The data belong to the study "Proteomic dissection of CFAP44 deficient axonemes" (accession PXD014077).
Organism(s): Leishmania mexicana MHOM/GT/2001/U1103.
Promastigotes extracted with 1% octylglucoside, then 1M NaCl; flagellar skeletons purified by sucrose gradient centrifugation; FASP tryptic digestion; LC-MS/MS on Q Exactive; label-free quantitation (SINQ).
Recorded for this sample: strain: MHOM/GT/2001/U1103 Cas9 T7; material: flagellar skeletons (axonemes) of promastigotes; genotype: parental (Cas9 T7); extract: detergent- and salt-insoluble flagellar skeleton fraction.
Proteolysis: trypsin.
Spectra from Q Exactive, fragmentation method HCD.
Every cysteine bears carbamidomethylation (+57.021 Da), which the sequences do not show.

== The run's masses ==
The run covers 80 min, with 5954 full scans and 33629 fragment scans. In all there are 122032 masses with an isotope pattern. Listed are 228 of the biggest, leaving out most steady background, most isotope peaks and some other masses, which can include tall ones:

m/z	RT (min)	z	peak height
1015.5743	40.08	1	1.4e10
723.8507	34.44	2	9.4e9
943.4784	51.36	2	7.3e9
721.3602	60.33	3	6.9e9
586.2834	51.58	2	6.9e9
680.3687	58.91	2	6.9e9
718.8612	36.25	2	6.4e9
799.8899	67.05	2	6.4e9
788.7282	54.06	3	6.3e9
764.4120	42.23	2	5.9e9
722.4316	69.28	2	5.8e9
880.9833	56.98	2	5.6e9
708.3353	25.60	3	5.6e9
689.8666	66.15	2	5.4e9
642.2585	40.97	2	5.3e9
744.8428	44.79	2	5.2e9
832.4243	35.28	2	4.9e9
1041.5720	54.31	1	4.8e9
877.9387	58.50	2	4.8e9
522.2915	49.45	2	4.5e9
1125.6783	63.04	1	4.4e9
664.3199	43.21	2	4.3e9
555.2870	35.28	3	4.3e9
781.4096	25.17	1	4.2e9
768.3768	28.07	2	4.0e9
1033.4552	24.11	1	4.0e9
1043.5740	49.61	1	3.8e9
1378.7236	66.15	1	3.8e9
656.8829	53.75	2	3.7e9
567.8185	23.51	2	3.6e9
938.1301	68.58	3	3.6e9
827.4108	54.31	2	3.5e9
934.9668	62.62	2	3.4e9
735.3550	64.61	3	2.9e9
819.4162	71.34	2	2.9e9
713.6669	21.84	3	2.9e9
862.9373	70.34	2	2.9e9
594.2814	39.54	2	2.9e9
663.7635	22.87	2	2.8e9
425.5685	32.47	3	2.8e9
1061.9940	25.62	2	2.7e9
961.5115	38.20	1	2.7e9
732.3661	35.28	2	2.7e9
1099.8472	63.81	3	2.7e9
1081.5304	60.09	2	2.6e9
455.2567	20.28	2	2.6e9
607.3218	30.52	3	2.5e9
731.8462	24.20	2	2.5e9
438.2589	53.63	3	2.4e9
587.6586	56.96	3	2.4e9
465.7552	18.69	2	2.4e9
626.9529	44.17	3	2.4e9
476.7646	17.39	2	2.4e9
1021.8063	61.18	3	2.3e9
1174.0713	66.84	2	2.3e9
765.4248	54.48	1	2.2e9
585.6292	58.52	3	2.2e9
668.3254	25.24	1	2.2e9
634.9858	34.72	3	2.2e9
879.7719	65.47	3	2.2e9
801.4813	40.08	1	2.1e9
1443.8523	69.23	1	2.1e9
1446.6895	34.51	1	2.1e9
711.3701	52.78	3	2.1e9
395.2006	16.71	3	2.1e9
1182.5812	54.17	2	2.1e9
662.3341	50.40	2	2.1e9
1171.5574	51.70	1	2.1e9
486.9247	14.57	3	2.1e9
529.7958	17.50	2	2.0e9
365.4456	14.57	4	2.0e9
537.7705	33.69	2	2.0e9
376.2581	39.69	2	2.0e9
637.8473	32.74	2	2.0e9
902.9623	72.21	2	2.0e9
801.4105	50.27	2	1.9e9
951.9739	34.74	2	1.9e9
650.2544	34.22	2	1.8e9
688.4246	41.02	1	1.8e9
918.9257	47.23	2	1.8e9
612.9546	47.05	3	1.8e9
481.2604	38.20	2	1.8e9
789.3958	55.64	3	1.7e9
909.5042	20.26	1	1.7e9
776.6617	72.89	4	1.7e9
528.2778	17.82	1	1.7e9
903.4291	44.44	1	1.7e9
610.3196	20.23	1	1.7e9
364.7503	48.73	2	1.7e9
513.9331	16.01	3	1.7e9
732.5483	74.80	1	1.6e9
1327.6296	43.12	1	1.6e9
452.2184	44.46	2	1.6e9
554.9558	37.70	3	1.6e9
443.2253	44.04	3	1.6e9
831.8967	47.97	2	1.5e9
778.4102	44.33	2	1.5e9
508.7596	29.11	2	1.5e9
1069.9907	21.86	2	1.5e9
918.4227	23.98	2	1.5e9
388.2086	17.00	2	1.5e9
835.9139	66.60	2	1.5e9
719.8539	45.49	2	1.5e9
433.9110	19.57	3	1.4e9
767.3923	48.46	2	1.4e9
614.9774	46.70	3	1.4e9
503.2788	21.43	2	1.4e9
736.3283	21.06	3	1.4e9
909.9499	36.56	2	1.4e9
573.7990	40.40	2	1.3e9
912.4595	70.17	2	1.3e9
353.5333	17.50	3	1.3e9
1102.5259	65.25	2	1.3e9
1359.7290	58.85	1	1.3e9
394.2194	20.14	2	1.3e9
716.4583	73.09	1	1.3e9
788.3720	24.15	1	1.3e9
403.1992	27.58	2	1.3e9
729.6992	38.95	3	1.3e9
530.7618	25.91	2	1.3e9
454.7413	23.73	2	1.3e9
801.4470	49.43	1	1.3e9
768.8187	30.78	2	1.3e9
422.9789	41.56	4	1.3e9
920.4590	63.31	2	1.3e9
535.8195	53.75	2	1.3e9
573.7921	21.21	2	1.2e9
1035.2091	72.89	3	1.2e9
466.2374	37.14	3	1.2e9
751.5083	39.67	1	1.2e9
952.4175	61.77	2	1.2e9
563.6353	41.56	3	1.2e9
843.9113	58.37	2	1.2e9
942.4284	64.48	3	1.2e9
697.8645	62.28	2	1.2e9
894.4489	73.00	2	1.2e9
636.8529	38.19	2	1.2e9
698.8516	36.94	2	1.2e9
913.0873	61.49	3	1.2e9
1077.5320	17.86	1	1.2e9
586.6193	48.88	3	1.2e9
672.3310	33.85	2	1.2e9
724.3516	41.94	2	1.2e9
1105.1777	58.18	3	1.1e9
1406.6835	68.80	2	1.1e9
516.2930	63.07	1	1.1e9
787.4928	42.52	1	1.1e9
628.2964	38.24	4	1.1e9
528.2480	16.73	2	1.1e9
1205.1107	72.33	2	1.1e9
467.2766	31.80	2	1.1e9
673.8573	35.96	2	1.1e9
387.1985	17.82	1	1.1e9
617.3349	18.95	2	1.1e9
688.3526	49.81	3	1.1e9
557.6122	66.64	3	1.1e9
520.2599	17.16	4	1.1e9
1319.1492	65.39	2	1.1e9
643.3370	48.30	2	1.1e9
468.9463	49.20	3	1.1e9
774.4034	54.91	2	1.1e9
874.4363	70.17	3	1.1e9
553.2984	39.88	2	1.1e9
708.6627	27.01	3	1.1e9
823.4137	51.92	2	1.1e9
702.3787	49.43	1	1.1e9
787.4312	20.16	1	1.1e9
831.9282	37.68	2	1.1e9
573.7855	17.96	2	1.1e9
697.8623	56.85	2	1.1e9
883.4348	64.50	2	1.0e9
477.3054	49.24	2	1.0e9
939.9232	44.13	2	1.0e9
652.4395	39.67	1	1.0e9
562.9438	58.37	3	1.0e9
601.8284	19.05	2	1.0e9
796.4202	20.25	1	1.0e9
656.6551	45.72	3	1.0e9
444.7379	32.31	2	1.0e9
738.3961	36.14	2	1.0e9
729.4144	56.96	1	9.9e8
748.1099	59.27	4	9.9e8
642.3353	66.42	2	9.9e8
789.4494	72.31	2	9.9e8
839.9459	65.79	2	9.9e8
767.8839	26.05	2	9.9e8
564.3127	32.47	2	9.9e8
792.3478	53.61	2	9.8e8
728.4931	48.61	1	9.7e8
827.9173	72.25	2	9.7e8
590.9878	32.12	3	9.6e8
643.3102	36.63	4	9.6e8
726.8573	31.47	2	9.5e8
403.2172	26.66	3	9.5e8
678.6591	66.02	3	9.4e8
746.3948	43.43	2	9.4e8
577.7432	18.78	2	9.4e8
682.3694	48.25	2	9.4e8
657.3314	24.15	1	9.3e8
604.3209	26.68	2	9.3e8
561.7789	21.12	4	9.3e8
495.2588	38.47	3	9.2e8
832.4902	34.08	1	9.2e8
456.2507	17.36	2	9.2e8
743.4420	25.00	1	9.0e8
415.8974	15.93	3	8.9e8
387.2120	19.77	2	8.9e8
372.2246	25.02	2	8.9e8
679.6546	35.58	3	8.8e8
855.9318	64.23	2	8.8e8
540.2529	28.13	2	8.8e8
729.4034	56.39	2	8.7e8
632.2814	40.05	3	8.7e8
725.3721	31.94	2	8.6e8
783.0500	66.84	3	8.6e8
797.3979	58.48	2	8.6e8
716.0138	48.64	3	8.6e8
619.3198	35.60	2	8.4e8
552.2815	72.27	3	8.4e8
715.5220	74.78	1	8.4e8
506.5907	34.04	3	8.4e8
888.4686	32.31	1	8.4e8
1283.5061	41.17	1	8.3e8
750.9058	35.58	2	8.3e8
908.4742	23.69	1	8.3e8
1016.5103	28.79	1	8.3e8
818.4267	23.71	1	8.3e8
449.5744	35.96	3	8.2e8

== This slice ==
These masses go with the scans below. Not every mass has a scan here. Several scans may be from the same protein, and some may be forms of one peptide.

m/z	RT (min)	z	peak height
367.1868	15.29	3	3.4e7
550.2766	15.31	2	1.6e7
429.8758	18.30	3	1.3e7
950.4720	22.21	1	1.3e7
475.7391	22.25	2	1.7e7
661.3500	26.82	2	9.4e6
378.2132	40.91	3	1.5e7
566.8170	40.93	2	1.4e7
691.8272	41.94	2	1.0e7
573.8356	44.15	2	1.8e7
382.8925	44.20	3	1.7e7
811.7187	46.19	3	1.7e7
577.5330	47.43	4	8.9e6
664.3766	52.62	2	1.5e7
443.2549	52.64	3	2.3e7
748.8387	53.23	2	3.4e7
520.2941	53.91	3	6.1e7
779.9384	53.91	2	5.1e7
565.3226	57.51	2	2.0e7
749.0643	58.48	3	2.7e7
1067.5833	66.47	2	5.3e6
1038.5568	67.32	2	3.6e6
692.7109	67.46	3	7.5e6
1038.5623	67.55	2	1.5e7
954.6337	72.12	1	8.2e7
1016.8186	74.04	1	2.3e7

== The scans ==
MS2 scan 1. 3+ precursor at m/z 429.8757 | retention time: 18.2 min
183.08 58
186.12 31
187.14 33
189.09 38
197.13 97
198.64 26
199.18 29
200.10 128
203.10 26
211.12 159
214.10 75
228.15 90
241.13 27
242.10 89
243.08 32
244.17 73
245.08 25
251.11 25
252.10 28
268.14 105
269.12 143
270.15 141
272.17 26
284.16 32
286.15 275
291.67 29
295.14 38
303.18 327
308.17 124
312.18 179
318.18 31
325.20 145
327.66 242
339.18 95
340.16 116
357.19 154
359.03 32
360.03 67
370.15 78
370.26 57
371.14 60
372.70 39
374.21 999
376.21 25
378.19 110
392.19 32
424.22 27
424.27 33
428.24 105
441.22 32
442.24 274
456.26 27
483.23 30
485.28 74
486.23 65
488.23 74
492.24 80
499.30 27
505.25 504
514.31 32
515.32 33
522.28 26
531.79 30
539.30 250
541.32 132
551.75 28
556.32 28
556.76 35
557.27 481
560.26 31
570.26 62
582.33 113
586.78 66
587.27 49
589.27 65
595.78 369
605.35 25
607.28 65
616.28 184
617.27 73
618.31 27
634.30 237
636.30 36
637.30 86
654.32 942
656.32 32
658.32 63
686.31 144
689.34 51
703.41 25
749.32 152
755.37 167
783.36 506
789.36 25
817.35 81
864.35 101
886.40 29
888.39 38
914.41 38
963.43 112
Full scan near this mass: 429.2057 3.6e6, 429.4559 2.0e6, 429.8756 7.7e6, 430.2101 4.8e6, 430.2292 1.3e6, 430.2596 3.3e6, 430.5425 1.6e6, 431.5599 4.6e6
Candidate: PARVDDEMAQR (0.99)
Ions assigned: 200.10 -> int(AQ), 228.15 -> int(AR), 245.08 -> int(DE), 270.15 -> b5 2+, 286.15 -> y2-NH3, 303.18 -> y2, 308.17 -> b3-NH3, 325.20 -> b3, 327.66 -> b6 2+, 357.19 -> y3-NH3, 374.21 -> y3, 392.19 -> b7 2+, 424.27 -> b4, 442.24 -> int(ARVD), 486.23 -> int(RVDD), 488.23 -> y4-NH3, 505.25 -> y4, 539.30 -> b5, 551.75 -> y9-NH3 2+, 560.26 -> y9 2+, 586.78 -> y10-H2O 2+, 587.27 -> y10-NH3 2+, 595.78 -> y10 2+, 616.28 -> y5-H2O, 617.27 -> y5-NH3, 634.30 -> y5, 636.30 -> b6-H2O, 637.30 -> b6-NH3, 654.32 -> b6, 749.32 -> y6, 755.37 -> a7, 783.36 -> b7, 864.35 -> y7, 914.41 -> b8, 963.43 -> y8

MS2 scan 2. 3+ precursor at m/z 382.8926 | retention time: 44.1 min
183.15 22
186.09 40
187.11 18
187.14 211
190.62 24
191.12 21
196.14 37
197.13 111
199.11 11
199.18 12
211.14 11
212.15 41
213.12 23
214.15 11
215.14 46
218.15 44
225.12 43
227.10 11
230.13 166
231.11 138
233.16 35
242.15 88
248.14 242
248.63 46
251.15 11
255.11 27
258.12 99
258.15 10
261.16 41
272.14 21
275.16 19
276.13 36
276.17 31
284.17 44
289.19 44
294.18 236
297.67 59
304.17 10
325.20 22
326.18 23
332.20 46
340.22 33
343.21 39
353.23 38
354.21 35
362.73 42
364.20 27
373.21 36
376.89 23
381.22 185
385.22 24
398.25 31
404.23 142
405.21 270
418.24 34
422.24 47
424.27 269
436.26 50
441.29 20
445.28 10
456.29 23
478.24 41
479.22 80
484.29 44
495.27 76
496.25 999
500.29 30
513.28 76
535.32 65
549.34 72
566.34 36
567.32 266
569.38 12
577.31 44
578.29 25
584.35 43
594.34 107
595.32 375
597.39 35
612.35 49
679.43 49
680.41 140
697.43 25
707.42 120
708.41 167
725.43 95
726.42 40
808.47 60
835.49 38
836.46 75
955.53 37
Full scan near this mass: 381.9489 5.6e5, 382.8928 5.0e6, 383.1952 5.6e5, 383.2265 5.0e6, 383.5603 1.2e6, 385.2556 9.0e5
Candidate: QLRDVLQFK (0.99)
Ions assigned: 190.62 -> b3-H2O 2+, 191.12 -> b3-NH3 2+, 214.15 -> a2, 225.12 -> b2-NH3, 242.15 -> b2, 248.14 -> b4-H2O 2+, 272.14 -> int(RD), 276.13 -> int(QF), 276.17 -> y2-H2O, 294.18 -> y2, 297.67 -> b5-H2O 2+, 354.21 -> b6-H2O 2+, 376.89 -> parent-H2O 3+, 381.22 -> b3-NH3, 385.22 -> int(LRD), 398.25 -> b3, 404.23 -> y3-H2O, 405.21 -> y3-NH3, 418.24 -> b7-H2O 2+, 422.24 -> y3, 484.29 -> int(LRDV), 495.27 -> b4-H2O, 496.25 -> b4-NH3, 513.28 -> b4, 535.32 -> y4, 584.35 -> a5, 594.34 -> b5-H2O, 595.32 -> b5-NH3, 612.35 -> b5, 697.43 -> a6, 707.42 -> b6-H2O, 708.41 -> b6-NH3, 725.43 -> b6, 835.49 -> b7-H2O, 836.46 -> b7-NH3

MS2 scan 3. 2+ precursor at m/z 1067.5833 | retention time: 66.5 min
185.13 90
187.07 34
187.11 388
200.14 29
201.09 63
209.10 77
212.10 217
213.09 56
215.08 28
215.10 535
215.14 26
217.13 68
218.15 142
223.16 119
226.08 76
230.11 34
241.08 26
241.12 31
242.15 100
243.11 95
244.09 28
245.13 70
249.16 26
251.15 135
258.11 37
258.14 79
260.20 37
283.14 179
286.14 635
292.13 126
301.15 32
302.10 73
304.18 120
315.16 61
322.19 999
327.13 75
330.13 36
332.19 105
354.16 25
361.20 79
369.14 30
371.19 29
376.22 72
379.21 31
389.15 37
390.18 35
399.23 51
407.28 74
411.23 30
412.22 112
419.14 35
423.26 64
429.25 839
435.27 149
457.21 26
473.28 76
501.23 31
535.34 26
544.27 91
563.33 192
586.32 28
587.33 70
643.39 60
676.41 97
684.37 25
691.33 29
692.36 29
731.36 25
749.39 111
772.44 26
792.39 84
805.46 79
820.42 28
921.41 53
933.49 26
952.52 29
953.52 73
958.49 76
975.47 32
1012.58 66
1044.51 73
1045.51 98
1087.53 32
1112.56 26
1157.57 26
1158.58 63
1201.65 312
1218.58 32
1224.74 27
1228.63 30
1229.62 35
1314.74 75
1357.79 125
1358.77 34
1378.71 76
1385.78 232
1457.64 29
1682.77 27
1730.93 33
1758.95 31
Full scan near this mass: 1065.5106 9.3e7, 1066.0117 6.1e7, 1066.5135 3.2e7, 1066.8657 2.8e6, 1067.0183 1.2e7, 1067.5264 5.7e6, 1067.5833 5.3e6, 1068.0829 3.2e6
Candidate: YQIIIRDAIDIAPFETQK (0.90)
Ions assigned: 258.14 -> y2-NH3, 292.13 -> b2, 376.22 -> y3, 731.36 -> y6-H2O, 749.39 -> y6, 820.42 -> y7, 933.49 -> y8, 1201.65 -> b10, 1314.74 -> b11, 1357.79 -> a12, 1385.78 -> b12, 1758.95 -> b15

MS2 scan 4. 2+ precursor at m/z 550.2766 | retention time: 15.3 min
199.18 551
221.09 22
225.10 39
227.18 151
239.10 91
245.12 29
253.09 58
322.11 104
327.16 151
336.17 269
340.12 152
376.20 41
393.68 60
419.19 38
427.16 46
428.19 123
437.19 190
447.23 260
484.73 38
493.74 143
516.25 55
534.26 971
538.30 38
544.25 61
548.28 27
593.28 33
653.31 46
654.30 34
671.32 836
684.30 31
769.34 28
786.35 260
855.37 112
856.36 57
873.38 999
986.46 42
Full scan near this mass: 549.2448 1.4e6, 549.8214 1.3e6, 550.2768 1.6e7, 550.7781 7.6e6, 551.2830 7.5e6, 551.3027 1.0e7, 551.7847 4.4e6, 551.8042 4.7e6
Candidate: LLSDHSANSR (0.99)
Ions assigned: 199.18 -> a2, 225.10 -> int(HS), 227.18 -> b2, 245.12 -> y2-NH3, 253.09 -> int(DH), 322.11 -> int(SDH-H2O), 327.16 -> y6-H2O 2+, 336.17 -> y6 2+, 340.12 -> int(SDH), 376.20 -> y3, 393.68 -> y7 2+, 427.16 -> int(SDHS), 428.19 -> y8-H2O 2+, 437.19 -> y8 2+, 447.23 -> y4, 484.73 -> y9-H2O 2+, 493.74 -> y9 2+, 516.25 -> y5-H2O, 534.26 -> y5, 548.28 -> b5-H2O, 654.30 -> y6-NH3, 671.32 -> y6, 786.35 -> y7, 855.37 -> y8-H2O, 856.36 -> y8-NH3, 873.38 -> y8, 986.46 -> y9

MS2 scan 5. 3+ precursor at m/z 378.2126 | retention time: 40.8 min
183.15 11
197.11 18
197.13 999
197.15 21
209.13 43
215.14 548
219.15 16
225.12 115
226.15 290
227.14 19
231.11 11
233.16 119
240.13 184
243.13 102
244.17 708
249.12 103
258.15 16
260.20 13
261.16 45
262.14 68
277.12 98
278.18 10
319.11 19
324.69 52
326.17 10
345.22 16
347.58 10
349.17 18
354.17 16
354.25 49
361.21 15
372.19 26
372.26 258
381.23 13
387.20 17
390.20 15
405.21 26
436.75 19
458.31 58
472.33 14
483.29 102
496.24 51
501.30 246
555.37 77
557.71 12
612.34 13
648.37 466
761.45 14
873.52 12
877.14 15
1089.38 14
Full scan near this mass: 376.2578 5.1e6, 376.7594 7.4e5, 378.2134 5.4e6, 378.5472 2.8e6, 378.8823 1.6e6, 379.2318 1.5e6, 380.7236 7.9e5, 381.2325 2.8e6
Candidate: ELEIFEKPK (0.99)
Ions assigned: 215.14 -> a2, 225.12 -> b2-H2O, 226.15 -> y2-H2O, 227.14 -> y2-NH3, 233.16 -> int(IF-CO), 240.13 -> int(EK-H2O), 243.13 -> b2, 244.17 -> y2, 249.12 -> int(FE-CO), 258.15 -> int(EK), 261.16 -> int(IF), 277.12 -> int(FE), 324.69 -> y5 2+, 354.17 -> b3-H2O, 354.25 -> y3-H2O, 372.19 -> int(EIF-H2O), 372.26 -> y3, 381.23 -> y6 2+, 387.20 -> int(FEK-H2O), 390.20 -> int(EIF), 405.21 -> int(FEK), 436.75 -> y7-H2O 2+, 483.29 -> y4-H2O, 501.30 -> y4, 648.37 -> y5, 761.45 -> y6

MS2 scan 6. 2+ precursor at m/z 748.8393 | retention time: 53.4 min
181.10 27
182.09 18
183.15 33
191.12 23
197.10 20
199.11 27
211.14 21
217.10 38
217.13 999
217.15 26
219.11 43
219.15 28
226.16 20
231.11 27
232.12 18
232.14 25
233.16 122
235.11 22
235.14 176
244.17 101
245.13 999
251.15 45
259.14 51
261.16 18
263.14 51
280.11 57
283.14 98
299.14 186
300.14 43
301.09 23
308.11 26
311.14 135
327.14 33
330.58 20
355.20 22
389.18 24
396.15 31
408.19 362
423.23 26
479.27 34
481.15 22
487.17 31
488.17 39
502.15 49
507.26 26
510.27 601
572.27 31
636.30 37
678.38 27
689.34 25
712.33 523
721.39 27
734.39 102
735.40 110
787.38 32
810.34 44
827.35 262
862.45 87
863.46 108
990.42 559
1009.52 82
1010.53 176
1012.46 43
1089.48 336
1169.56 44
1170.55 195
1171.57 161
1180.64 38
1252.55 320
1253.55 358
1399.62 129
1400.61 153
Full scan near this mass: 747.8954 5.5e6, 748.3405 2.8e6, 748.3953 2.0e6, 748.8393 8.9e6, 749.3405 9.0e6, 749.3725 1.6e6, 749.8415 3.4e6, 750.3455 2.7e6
Candidate: PFYVYDSDSFTR (0.99)
Ions assigned: 217.13 -> a2, 235.11 -> int(SF), 235.14 -> int(YV-CO), 245.13 -> b2, 259.14 -> y2-NH3, 263.14 -> int(YV), 283.14 -> int(FY-CO), 311.14 -> int(FY), 408.19 -> b3, 423.23 -> y3, 479.27 -> a4, 481.15 -> int(YDSD), 507.26 -> b4, 510.27 -> y4, 712.33 -> y6, 827.35 -> y7, 990.42 -> y8, 1089.48 -> y9, 1252.55 -> y10, 1253.55 -> y10 iso1, 1399.62 -> y11

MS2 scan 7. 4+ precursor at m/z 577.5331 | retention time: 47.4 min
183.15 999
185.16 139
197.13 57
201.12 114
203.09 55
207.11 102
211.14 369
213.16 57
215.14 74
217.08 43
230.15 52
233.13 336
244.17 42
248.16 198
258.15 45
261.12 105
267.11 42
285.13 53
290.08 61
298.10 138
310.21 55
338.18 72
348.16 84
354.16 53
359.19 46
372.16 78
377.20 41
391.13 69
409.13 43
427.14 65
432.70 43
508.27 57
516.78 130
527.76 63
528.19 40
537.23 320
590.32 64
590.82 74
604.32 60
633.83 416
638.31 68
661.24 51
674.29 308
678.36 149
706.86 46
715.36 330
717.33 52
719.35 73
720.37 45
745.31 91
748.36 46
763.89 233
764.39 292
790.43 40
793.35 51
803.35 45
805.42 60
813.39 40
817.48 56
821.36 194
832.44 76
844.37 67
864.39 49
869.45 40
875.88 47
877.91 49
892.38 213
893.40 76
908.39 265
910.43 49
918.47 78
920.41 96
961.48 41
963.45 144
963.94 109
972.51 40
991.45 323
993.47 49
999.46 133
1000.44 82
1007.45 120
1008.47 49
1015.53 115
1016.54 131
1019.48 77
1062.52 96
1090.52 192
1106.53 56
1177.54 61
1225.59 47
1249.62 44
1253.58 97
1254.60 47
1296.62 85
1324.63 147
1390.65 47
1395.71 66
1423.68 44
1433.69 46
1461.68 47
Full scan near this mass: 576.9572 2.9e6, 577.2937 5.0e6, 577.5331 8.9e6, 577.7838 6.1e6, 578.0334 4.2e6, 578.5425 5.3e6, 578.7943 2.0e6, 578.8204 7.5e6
Candidate: PIVAGDESREFVVSFHCETK (0.99)
Ions assigned: 183.15 -> a2, 211.14 -> b2, 230.15 -> y2-H2O, 248.16 -> y2, 310.21 -> b3, 354.16 -> int(SFH-H2O), 359.19 -> y3-H2O, 372.16 -> int(SFH), 377.20 -> y3, 391.13 -> int(CET), 527.76 -> b10 2+, 528.19 -> int(HCET), 537.23 -> y4, 674.29 -> y5, 803.35 -> y6-H2O, 813.39 -> y13 2+, 821.36 -> y6, 877.91 -> y14 2+, 908.39 -> y7, 963.94 -> y16 2+, 999.46 -> y17 2+, 1007.45 -> y8, 1106.53 -> y9

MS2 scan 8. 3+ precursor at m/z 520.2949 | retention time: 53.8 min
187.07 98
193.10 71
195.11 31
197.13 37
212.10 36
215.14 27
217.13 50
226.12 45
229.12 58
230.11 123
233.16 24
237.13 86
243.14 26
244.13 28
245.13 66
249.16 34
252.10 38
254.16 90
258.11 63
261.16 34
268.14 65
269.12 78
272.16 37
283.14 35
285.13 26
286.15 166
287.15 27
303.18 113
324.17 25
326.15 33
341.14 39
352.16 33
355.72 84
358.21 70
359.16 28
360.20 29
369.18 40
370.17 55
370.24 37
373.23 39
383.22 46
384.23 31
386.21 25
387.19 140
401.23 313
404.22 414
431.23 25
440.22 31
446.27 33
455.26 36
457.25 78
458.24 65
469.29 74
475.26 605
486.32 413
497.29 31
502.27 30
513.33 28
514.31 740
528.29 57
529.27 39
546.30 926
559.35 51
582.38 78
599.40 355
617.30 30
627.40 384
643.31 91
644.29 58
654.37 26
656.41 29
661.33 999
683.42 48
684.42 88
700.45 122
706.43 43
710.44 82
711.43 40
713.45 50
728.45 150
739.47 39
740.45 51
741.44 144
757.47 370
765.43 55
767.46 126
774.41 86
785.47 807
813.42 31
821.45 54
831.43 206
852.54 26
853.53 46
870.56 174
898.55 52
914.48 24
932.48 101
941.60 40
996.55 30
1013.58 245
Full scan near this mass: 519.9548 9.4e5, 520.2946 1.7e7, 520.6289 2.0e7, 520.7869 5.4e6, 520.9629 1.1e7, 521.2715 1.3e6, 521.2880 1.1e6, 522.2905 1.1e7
Candidate: RPFLLTGLDAATQR (0.99)
Ions assigned: 187.07 -> int(DA), 197.13 -> int(LT-H2O), 212.10 -> int(TQ-H2O), 215.14 -> int(LT), 217.13 -> int(PF-CO), 226.12 -> int(AAT-H2O), 229.12 -> int(LD), 230.11 -> int(TQ), 233.16 -> int(FL-CO), 237.13 -> b2-NH3, 244.13 -> int(AAT), 245.13 -> int(PF), 254.16 -> b2, 258.11 -> int(DAA), 261.16 -> int(FL), 272.16 -> int(LTG), 286.15 -> y2-NH3, 303.18 -> y2, 355.72 -> b6-H2O 2+, 358.21 -> int(PFL), 359.16 -> int(DAAT), 373.23 -> a3, 383.22 -> b3-H2O, 384.23 -> b7-H2O 2+, 386.21 -> y3-H2O, 387.19 -> y3-NH3, 401.23 -> b3, 404.22 -> y3, 457.25 -> y4-H2O, 458.24 -> y4-NH3, 475.26 -> y4, 486.32 -> a4, 497.29 -> b4-NH3, 514.31 -> b4, 528.29 -> y5-H2O, 529.27 -> y5-NH3, 546.30 -> y5, 599.40 -> a5, 627.40 -> b5, 643.31 -> y6-H2O, 661.33 -> y6, 700.45 -> a6, 710.44 -> b6-H2O, 728.45 -> b6, 757.47 -> a7, 767.46 -> b7-H2O, 774.41 -> y7, 785.47 -> b7, 813.42 -> y8-H2O, 831.43 -> y8, 870.56 -> a8, 898.55 -> b8, 914.48 -> y9-H2O, 932.48 -> y9, 996.55 -> b9-NH3, 1013.58 -> b9

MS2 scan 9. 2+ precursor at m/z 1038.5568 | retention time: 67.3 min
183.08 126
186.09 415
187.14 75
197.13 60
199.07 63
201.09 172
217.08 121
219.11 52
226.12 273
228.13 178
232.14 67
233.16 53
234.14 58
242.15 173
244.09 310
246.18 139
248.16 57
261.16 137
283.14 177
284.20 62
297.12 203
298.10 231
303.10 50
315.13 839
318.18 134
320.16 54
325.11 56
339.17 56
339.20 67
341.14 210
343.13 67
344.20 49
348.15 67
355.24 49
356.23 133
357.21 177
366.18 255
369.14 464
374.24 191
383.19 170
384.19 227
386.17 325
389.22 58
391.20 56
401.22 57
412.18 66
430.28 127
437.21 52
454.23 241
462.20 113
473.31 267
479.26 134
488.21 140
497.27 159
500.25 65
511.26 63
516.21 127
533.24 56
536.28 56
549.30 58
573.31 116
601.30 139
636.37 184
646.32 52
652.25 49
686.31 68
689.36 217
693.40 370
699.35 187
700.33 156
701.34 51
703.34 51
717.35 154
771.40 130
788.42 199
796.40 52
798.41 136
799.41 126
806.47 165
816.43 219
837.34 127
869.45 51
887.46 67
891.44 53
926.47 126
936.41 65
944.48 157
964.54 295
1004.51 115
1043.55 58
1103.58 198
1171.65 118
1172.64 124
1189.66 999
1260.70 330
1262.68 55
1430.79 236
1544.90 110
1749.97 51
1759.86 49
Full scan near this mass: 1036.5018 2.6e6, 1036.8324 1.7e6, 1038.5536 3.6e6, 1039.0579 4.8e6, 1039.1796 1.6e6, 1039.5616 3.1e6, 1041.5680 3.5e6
Candidate: ANEAFLGLAPQGTLGYVQVK (0.99)
Ions assigned: 183.08 -> int(EA-H2O), 186.09 -> b2, 201.09 -> int(EA), 219.11 -> int(AF), 226.12 -> int(PQ), 228.13 -> int(VQ), 233.16 -> int(FL-CO), 242.15 -> int(GLA), 244.09 -> int(NE), 246.18 -> y2, 261.16 -> int(FL), 283.14 -> int(PQG), 284.20 -> int(LGL), 297.12 -> b3-H2O, 298.10 -> b3-NH3, 315.13 -> b3, 318.18 -> int(FLG), 320.16 -> int(GYV), 339.20 -> int(GLAP), 348.15 -> int(EAF), 355.24 -> int(LGLA), 356.23 -> y3-H2O, 357.21 -> y3-NH3, 369.14 -> b4-NH3, 374.24 -> y3, 384.19 -> int(PQGT), 386.17 -> b4, 389.22 -> int(AFLG), 391.20 -> int(YVQ), 462.20 -> int(NEAF), 473.31 -> y4, 497.27 -> int(PQGTL), 516.21 -> b5-NH3, 533.24 -> b5, 636.37 -> y5, 646.32 -> b6, 686.31 -> b7-NH3, 693.40 -> y6, 703.34 -> b7, 788.42 -> a8, 798.41 -> b8-H2O, 799.41 -> b8-NH3, 806.47 -> y7, 816.43 -> b8, 869.45 -> b9-H2O, 887.46 -> b9, 964.54 -> y9, 1171.65 -> y11-H2O, 1172.64 -> y11-NH3, 1189.66 -> y11, 1260.70 -> y12, 1430.79 -> y14

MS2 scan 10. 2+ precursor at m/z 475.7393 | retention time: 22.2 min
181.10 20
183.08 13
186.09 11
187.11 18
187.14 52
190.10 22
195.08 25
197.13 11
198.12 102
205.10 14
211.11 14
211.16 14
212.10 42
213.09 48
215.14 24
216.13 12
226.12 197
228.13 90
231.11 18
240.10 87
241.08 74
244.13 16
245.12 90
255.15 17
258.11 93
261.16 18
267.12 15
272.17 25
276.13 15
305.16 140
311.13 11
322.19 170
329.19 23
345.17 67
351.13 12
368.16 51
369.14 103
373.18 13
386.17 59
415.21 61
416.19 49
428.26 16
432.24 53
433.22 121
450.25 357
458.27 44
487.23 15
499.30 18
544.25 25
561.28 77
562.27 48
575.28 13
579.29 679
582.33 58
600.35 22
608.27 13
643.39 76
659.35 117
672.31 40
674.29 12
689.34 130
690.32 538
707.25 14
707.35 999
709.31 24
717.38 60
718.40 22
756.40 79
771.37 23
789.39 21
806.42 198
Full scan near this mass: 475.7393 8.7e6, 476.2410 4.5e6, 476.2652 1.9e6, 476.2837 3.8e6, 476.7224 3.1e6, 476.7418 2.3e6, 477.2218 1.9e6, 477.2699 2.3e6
Candidate: GSVQEQFR (0.99)
Ions assigned: 187.11 -> int(SV), 216.13 -> a3, 226.12 -> b3-H2O, 228.13 -> int(VQ), 240.10 -> int(QE-H2O), 244.13 -> b3, 258.11 -> int(QE), 276.13 -> int(QF), 305.16 -> y2-NH3, 322.19 -> y2, 345.17 -> y5-H2O 2+, 368.16 -> int(QEQ-H2O), 386.17 -> int(QEQ), 433.22 -> y3-NH3, 450.25 -> y3, 561.28 -> y4-H2O, 579.29 -> y4, 689.34 -> y5-H2O, 690.32 -> y5-NH3, 707.35 -> y5, 789.39 -> y6-NH3, 806.42 -> y6

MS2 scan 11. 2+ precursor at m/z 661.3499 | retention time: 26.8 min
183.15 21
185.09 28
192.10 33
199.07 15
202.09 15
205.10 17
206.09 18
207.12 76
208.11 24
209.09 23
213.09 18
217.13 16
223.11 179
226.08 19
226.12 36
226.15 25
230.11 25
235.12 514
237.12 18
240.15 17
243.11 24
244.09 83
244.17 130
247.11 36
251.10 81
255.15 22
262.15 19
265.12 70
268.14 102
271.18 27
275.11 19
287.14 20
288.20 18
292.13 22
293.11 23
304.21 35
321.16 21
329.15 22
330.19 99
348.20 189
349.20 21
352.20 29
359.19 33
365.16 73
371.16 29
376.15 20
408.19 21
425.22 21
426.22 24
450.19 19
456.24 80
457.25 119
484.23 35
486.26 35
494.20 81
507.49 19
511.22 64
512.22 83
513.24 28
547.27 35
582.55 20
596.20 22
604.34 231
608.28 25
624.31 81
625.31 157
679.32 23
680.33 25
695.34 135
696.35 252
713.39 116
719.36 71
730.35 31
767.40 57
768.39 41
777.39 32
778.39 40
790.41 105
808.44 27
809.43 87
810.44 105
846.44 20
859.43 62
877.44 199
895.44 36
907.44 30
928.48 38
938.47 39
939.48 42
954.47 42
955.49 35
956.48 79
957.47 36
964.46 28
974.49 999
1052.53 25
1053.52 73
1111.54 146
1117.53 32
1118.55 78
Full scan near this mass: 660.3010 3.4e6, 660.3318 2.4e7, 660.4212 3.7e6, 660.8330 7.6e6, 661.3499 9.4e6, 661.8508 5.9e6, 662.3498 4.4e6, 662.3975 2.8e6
Candidate: IPHPSADLTQSR (0.99)
Ions assigned: 183.15 -> a2, 262.15 -> y2, 330.19 -> b3-H2O, 348.20 -> b3, 371.16 -> int(PSAD), 547.27 -> y10-H2O 2+, 604.34 -> y5, 719.36 -> y6, 790.41 -> y7, 859.43 -> y8-H2O, 877.44 -> y8, 956.48 -> y9-H2O, 957.47 -> y9-NH3, 974.49 -> y9, 1111.54 -> y10

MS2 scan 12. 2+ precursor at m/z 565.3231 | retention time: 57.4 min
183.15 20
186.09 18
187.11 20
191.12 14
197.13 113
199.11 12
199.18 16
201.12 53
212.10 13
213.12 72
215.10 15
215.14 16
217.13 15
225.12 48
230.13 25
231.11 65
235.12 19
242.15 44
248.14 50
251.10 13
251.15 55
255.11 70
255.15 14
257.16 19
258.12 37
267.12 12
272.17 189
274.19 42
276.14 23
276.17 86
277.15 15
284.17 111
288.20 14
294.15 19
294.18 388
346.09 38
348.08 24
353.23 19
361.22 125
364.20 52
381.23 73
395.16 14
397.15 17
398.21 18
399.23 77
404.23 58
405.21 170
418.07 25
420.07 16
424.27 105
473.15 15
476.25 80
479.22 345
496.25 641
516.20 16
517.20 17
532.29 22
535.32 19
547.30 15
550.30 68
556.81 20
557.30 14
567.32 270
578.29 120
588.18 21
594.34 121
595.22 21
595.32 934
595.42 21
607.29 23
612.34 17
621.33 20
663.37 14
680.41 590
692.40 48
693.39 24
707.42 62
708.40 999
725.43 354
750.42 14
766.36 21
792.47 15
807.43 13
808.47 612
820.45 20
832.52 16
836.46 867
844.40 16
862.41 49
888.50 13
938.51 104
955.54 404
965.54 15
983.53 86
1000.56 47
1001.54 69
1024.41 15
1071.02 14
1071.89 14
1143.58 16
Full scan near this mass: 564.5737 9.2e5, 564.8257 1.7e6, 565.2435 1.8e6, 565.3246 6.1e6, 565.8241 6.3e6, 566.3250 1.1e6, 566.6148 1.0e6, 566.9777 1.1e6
Against scan 2, this peptide measures about 17.02 Da lighter. The peaks in common include scan 2's y2 and y4. Shifted by that mass: that scan's b2 to 225.12, b3 to 381.23, b4 to 496.25, b5 to 595.32, b6 to 708.40.
Candidate: (pyro)-QLRDVLQFK (0.99)
Ions assigned: 187.11 -> int(DV-CO), 197.13 -> a2, 215.10 -> int(DV), 225.12 -> b2, 242.15 -> int(LQ), 248.14 -> int(QF-CO), 276.14 -> int(QF), 276.17 -> y2-H2O, 277.15 -> y2-NH3, 294.18 -> y2, 353.23 -> a3, 364.20 -> b3-NH3, 381.23 -> b3, 404.23 -> y3-H2O, 405.21 -> y3-NH3, 479.22 -> b4-NH3, 496.25 -> b4, 535.32 -> y4, 556.81 -> parent-NH3 2+, 567.32 -> a5, 578.29 -> b5-NH3, 595.32 -> b5, 680.41 -> a6, 708.40 -> b6, 808.47 -> a7, 836.46 -> b7, 888.50 -> y7-NH3, 955.54 -> a8, 983.53 -> b8

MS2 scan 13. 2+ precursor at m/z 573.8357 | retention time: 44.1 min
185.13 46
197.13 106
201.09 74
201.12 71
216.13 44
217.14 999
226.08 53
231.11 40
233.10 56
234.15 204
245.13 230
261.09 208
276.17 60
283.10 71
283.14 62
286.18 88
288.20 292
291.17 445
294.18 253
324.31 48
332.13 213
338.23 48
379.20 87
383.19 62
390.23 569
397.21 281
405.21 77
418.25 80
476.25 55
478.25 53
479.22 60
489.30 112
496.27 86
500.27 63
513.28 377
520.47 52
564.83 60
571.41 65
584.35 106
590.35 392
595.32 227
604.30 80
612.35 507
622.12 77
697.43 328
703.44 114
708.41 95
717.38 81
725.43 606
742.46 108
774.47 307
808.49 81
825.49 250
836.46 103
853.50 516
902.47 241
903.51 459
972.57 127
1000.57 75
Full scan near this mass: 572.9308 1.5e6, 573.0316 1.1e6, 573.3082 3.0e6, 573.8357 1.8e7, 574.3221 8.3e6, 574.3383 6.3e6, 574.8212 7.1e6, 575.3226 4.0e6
Same neutral mass as scan 2, in a different charge state and at about the same time. The peaks in common include scan 2's b4, b5, b6 and y2.
Candidate: QLRDVLQFK (0.98)
Ions assigned: 294.18 -> y2, 405.21 -> y3-NH3, 418.25 -> b7-H2O 2+, 513.28 -> b4, 564.83 -> parent-H2O 2+, 584.35 -> a5, 595.32 -> b5-NH3, 612.35 -> b5, 697.43 -> a6, 708.41 -> b6-NH3, 725.43 -> b6, 836.46 -> b7-NH3, 853.50 -> b7, 972.57 -> a8, 1000.57 -> b8
Looks chimeric with: IMEAITVVGSK (2+), giving 234.15 -> y2, 245.13 -> b2, 291.17 -> y3, 390.23 -> y4, 489.30 -> y5, 590.35 -> y6, 703.44 -> y7, 774.47 -> y8, 903.51 -> y9

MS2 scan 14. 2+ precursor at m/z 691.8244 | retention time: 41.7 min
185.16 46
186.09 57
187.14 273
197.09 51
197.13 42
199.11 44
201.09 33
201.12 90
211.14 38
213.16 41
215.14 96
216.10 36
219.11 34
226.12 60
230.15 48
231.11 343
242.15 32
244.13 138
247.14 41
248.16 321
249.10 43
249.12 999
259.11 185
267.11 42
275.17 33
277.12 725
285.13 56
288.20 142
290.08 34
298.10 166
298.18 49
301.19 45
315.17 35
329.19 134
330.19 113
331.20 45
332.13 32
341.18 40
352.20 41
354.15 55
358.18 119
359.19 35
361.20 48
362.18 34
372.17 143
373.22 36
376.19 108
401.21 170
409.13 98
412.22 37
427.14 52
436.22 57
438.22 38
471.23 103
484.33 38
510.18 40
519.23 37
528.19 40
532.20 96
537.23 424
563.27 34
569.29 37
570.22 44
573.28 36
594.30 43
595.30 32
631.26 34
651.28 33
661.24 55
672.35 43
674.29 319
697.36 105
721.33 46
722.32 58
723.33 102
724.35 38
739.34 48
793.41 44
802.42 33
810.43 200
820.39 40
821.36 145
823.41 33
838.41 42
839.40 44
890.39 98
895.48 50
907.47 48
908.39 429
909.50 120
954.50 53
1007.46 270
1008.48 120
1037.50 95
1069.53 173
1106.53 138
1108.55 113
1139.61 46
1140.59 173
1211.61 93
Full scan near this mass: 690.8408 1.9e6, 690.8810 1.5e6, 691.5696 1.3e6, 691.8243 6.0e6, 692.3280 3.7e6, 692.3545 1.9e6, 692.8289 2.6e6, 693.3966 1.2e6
Against scan 7, the neutral mass is about 924.47 Da lighter. Shared peaks include that scan's y2, y4, y5, y6, y7, y8 and y9.
Candidate: EFVVSFHCETK (0.99)
Ions assigned: 230.15 -> y2-H2O, 247.14 -> int(FV), 248.16 -> y2, 249.12 -> a2, 259.11 -> b2-H2O, 277.12 -> b2, 285.13 -> int(FH), 290.08 -> int(CE), 298.10 -> int(HC), 354.15 -> int(SFH-H2O), 358.18 -> b3-H2O, 359.19 -> y3-H2O, 372.17 -> int(SFH), 376.19 -> b3, 427.14 -> int(HCE), 471.23 -> int(VSFH), 519.23 -> y4-H2O, 528.19 -> int(HCET), 532.20 -> int(SFHC), 537.23 -> y4, 674.29 -> y5, 821.36 -> y6, 890.39 -> y7-H2O, 908.39 -> y7, 1007.46 -> y8, 1106.53 -> y9

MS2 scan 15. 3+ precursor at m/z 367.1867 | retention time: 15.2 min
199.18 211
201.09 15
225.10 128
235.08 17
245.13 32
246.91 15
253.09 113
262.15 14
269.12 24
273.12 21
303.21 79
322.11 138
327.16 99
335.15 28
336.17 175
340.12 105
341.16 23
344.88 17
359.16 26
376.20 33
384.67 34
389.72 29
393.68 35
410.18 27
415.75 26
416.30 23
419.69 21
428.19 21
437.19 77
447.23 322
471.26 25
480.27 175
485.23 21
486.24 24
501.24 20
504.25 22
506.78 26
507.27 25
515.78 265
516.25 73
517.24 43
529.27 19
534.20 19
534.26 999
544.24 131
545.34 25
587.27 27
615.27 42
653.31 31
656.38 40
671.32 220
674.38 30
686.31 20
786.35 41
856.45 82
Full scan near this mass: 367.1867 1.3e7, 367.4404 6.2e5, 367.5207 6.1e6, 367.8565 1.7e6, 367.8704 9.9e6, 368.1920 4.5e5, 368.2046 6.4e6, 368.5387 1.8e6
Same neutral mass as scan 4, in a different charge state and at about the same time. The peaks in common include that scan's y3, y4, y5, y6, y6 2+, y7, y7 2+ and y8 2+.
Candidate: LLSDHSANSR (0.99)
Ions assigned: 199.18 -> a2, 225.10 -> int(HS), 245.13 -> y2-NH3, 253.09 -> int(DH), 262.15 -> y2, 273.12 -> int(SAN), 322.11 -> int(SDH-H2O), 327.16 -> y6-H2O 2+, 336.17 -> y6 2+, 340.12 -> int(SDH), 359.16 -> y3-NH3, 376.20 -> y3, 384.67 -> y7-H2O 2+, 393.68 -> y7 2+, 410.18 -> int(HSAN), 428.19 -> y8-H2O 2+, 437.19 -> y8 2+, 447.23 -> y4, 516.25 -> y5-H2O, 517.24 -> y5-NH3, 534.26 -> y5, 653.31 -> y6-H2O, 671.32 -> y6, 786.35 -> y7

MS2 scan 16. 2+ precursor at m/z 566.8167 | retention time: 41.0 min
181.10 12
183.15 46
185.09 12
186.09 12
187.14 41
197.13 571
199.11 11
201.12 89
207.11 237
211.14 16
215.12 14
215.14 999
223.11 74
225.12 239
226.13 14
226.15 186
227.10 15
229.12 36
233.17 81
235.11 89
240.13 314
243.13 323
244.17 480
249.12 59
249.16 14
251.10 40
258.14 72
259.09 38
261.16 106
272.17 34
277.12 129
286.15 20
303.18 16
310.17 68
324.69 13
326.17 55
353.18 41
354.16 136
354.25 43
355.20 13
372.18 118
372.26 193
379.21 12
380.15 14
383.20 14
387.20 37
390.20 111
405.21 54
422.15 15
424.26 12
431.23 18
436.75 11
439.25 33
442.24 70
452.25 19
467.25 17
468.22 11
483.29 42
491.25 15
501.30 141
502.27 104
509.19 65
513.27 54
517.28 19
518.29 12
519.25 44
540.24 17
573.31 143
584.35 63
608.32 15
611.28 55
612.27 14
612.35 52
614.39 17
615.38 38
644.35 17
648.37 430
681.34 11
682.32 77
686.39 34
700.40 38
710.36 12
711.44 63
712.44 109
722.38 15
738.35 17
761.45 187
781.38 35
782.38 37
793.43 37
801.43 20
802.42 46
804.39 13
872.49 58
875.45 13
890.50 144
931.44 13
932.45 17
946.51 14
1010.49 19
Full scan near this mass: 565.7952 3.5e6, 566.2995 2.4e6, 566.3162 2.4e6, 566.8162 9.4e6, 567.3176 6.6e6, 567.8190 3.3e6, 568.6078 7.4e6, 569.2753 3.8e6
The same neutral mass as scan 5, at another charge and at about the same time. Shared peaks include scan 5's b2, y2, y3, y4, y5, y5 2+ and y6.
Candidate: ELEIFEKPK (0.99)
Ions assigned: 215.14 -> a2, 225.12 -> b2-H2O, 226.15 -> y2-H2O, 233.17 -> int(IF-CO), 240.13 -> int(EK-H2O), 243.13 -> b2, 244.17 -> y2, 249.12 -> int(FE-CO), 258.14 -> int(EK), 261.16 -> int(IF), 277.12 -> int(FE), 324.69 -> y5 2+, 354.16 -> b3-H2O, 354.25 -> y3-H2O, 355.20 -> int(EKP), 372.26 -> y3, 387.20 -> int(FEK-H2O), 390.20 -> int(EIF), 405.21 -> int(FEK), 436.75 -> y7-H2O 2+, 467.25 -> b4-H2O, 483.29 -> y4-H2O, 501.30 -> y4, 502.27 -> int(FEKP), 519.25 -> int(EIFE), 648.37 -> y5, 761.45 -> y6, 872.49 -> y7-H2O, 890.50 -> y7

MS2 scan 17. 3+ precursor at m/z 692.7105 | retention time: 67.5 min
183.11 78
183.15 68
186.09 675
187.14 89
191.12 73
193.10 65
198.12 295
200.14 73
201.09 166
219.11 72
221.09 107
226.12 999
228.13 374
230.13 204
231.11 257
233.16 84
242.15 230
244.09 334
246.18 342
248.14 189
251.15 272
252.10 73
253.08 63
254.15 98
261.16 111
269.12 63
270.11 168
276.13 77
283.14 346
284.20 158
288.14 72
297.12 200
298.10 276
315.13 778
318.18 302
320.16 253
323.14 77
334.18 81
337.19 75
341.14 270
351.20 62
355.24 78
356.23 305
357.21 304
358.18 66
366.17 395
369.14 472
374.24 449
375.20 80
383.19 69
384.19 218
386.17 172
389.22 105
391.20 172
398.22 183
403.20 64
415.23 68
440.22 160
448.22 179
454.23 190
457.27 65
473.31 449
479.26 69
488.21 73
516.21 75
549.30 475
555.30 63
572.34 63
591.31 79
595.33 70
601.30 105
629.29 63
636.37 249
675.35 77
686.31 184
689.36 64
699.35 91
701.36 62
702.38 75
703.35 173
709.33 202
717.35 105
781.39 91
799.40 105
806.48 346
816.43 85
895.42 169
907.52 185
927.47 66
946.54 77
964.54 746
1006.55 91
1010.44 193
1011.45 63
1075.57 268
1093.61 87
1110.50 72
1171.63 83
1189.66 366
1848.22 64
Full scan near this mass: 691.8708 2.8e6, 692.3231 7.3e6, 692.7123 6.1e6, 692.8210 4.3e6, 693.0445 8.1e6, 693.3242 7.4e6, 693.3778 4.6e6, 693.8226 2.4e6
Same neutral mass as scan 9, at another charge and at about the same time. Shared peaks include that scan's b8, y2, y3, y4, y5, y7, y9 and y11.
Candidate: ANEAFLGLAPQGTLGYVQVK (0.98)
Ions assigned: 186.09 -> b2, 242.15 -> int(GLA), 246.18 -> y2, 283.14 -> int(PQG), 284.20 -> int(LGL), 297.12 -> b3-H2O, 298.10 -> b3-NH3, 315.13 -> b3, 318.18 -> int(FLG), 320.16 -> int(GYV), 334.18 -> int(LGY), 355.24 -> int(LGLA), 356.23 -> y3-H2O, 357.21 -> y3-NH3, 369.14 -> b4-NH3, 374.24 -> y3, 384.19 -> int(PQGT), 386.17 -> b4, 389.22 -> int(AFLG), 391.20 -> int(YVQ), 448.22 -> int(GYVQ), 473.31 -> y4, 516.21 -> b5-NH3, 595.33 -> y11 2+, 629.29 -> b6-NH3, 636.37 -> y5, 675.35 -> a7, 686.31 -> b7-NH3, 703.35 -> b7, 799.40 -> b8-NH3, 806.48 -> y7, 816.43 -> b8, 907.52 -> y8, 946.54 -> y9-H2O, 964.54 -> y9, 1075.57 -> y10-NH3, 1171.63 -> y11-H2O, 1189.66 -> y11

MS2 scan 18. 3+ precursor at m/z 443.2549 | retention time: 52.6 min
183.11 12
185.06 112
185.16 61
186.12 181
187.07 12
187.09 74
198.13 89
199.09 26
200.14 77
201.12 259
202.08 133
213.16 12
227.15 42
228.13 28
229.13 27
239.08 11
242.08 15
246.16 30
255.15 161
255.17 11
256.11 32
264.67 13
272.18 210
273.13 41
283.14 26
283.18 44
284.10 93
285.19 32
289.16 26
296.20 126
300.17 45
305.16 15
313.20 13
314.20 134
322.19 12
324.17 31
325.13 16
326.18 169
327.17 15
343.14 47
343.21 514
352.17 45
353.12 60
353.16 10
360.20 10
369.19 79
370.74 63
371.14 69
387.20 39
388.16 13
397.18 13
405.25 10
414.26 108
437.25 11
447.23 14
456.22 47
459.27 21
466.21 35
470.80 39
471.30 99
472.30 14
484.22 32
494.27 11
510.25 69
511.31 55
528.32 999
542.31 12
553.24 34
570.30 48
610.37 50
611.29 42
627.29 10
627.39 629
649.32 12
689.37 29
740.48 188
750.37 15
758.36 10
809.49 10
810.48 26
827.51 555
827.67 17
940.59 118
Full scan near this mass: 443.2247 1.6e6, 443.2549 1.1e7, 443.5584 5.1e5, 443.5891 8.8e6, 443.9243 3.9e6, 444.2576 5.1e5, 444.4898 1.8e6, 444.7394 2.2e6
Candidate: SNWLSLVGKPAR (0.99)
Ions assigned: 183.11 -> int(LS-H2O), 185.06 -> b2-NH3, 185.16 -> int(LV-CO), 186.12 -> int(GK), 201.12 -> int(LS), 202.08 -> b2, 213.16 -> int(LV), 229.13 -> y2-NH3, 246.16 -> y2, 264.67 -> y5 2+, 272.18 -> int(WL-CO), 283.18 -> int(GKP), 285.19 -> int(VGK), 300.17 -> int(WL), 314.20 -> y6 2+, 326.18 -> y3-NH3, 343.21 -> y3, 369.19 -> int(WLS-H2O), 370.74 -> y7 2+, 371.14 -> b3-NH3, 387.20 -> int(WLS), 388.16 -> b3, 405.25 -> y8-H2O 2+, 414.26 -> y8 2+, 437.25 -> parent-H2O 3+, 470.80 -> y9 2+, 471.30 -> y4, 484.22 -> b4-NH3, 528.32 -> y5, 610.37 -> y6-NH3, 627.39 -> y6, 740.48 -> y7, 809.49 -> y8-H2O, 810.48 -> y8-NH3, 827.51 -> y8, 940.59 -> y9

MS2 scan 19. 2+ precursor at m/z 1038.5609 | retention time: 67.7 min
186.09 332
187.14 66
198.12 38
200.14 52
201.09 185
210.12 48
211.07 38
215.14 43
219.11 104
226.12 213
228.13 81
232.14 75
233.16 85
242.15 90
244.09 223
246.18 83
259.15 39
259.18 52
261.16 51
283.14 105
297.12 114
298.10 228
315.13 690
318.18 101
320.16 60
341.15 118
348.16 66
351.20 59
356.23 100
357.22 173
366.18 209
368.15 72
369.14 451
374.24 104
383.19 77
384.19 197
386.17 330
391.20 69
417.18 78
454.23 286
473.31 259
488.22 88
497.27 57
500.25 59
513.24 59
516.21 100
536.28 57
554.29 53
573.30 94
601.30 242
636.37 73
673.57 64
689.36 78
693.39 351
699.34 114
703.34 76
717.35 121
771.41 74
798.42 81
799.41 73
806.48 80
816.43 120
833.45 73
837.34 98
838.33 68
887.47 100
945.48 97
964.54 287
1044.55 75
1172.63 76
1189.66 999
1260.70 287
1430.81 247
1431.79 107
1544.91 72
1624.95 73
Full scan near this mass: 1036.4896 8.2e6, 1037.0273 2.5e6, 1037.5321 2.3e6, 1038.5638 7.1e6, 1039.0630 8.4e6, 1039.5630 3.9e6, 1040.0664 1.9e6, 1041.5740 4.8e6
The same neutral mass as scan 17, at another charge and at about the same time. Shared peaks include scan 17's b8, y2, y3, y4, y5, y7, y9 and y11.
Candidate: ANEAFLGLAPQGTLGYVQVK (0.99)
Ions assigned: 186.09 -> b2, 187.14 -> int(TL-CO), 198.12 -> int(PQ-CO), 200.14 -> int(VQ-CO), 201.09 -> int(EA), 215.14 -> int(TL), 219.11 -> int(AF), 226.12 -> int(PQ), 228.13 -> int(VQ), 233.16 -> int(FL-CO), 242.15 -> int(GLA), 244.09 -> int(NE), 246.18 -> y2, 261.16 -> int(FL), 283.14 -> int(PQG), 297.12 -> b3-H2O, 298.10 -> b3-NH3, 315.13 -> b3, 318.18 -> int(FLG), 320.16 -> int(GYV), 348.16 -> int(EAF), 356.23 -> y3-H2O, 357.22 -> y3-NH3, 368.15 -> b4-H2O, 369.14 -> b4-NH3, 374.24 -> y3, 384.19 -> int(PQGT), 386.17 -> b4, 391.20 -> int(YVQ), 473.31 -> y4, 497.27 -> int(PQGTL), 516.21 -> b5-NH3, 636.37 -> y5, 693.39 -> y6, 703.34 -> b7, 798.42 -> b8-H2O, 806.48 -> y7, 816.43 -> b8, 887.47 -> b9, 964.54 -> y9, 1172.63 -> y11-NH3, 1189.66 -> y11, 1260.70 -> y12, 1430.81 -> y14

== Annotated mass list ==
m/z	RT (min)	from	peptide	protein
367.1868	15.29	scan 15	LLSDHSANSR	EF-hand domain-containing family member C2 (E9AXM7)
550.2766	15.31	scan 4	LLSDHSANSR	EF-hand domain-containing family member C2 (E9AXM7)
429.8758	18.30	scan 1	PARVDDEMAQR	EF-hand domain-containing family member C2 (E9AXM7)
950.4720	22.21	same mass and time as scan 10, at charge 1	GSVQEQFR	EF-hand domain-containing family member C2 (E9AXM7)
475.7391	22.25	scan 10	GSVQEQFR	EF-hand domain-containing family member C2 (E9AXM7)
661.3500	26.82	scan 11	IPHPSADLTQSR	EF-hand domain-containing family member C2 (E9AXM7)
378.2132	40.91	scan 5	ELEIFEKPK	EF-hand domain-containing family member C2 (E9AXM7)
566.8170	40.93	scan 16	ELEIFEKPK	EF-hand domain-containing family member C2 (E9AXM7)
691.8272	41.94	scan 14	EFVVSFHCETK	EF-hand domain-containing family member C2 (E9AXM7)
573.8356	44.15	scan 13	QLRDVLQFK	EF-hand domain-containing family member C2 (E9AXM7)
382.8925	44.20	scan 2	QLRDVLQFK	EF-hand domain-containing family member C2 (E9AXM7)
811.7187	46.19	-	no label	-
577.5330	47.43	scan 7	PIVAGDESREFVVSFHCETK	EF-hand domain-containing family member C2 (E9AXM7)
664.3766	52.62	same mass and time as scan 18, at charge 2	SNWLSLVGKPAR	EF-hand domain-containing family member C2 (E9AXM7)
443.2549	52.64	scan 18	SNWLSLVGKPAR	EF-hand domain-containing family member C2 (E9AXM7)
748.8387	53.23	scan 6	PFYVYDSDSFTR	EF-hand domain-containing family member C2 (E9AXM7)
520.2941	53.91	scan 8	RPFLLTGLDAATQR	EF-hand domain-containing family member C2 (E9AXM7)
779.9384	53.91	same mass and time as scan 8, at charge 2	RPFLLTGLDAATQR	EF-hand domain-containing family member C2 (E9AXM7)
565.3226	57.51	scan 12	(pyro)-QLRDVLQFK	EF-hand domain-containing family member C2 (E9AXM7)
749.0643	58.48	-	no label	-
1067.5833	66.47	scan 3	YQIIIRDAIDIAPFETQK	EF-hand domain-containing family member C2 (E9AXM7)
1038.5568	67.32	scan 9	ANEAFLGLAPQGTLGYVQVK	EF-hand domain-containing family member C2 (E9AXM7)
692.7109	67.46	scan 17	ANEAFLGLAPQGTLGYVQVK	EF-hand domain-containing family member C2 (E9AXM7)
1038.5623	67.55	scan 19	ANEAFLGLAPQGTLGYVQVK	EF-hand domain-containing family member C2 (E9AXM7)
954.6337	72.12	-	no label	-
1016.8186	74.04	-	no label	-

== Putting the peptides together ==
- Scans 1, 2, 3, 4, 5, 6, 7, 8, 9, 10, 11, 12, 13, 14, 15, 16, 17, 18 and 19: 13 peptides of EF-hand domain-containing family member C2 (LMXM_25_1460, E9AXM7). These scans cover residues 334-345, 377-388, 395-412, 434-453, 468-496, 540-553, 585-604, 686-694 and 700-717 of its 773 residues.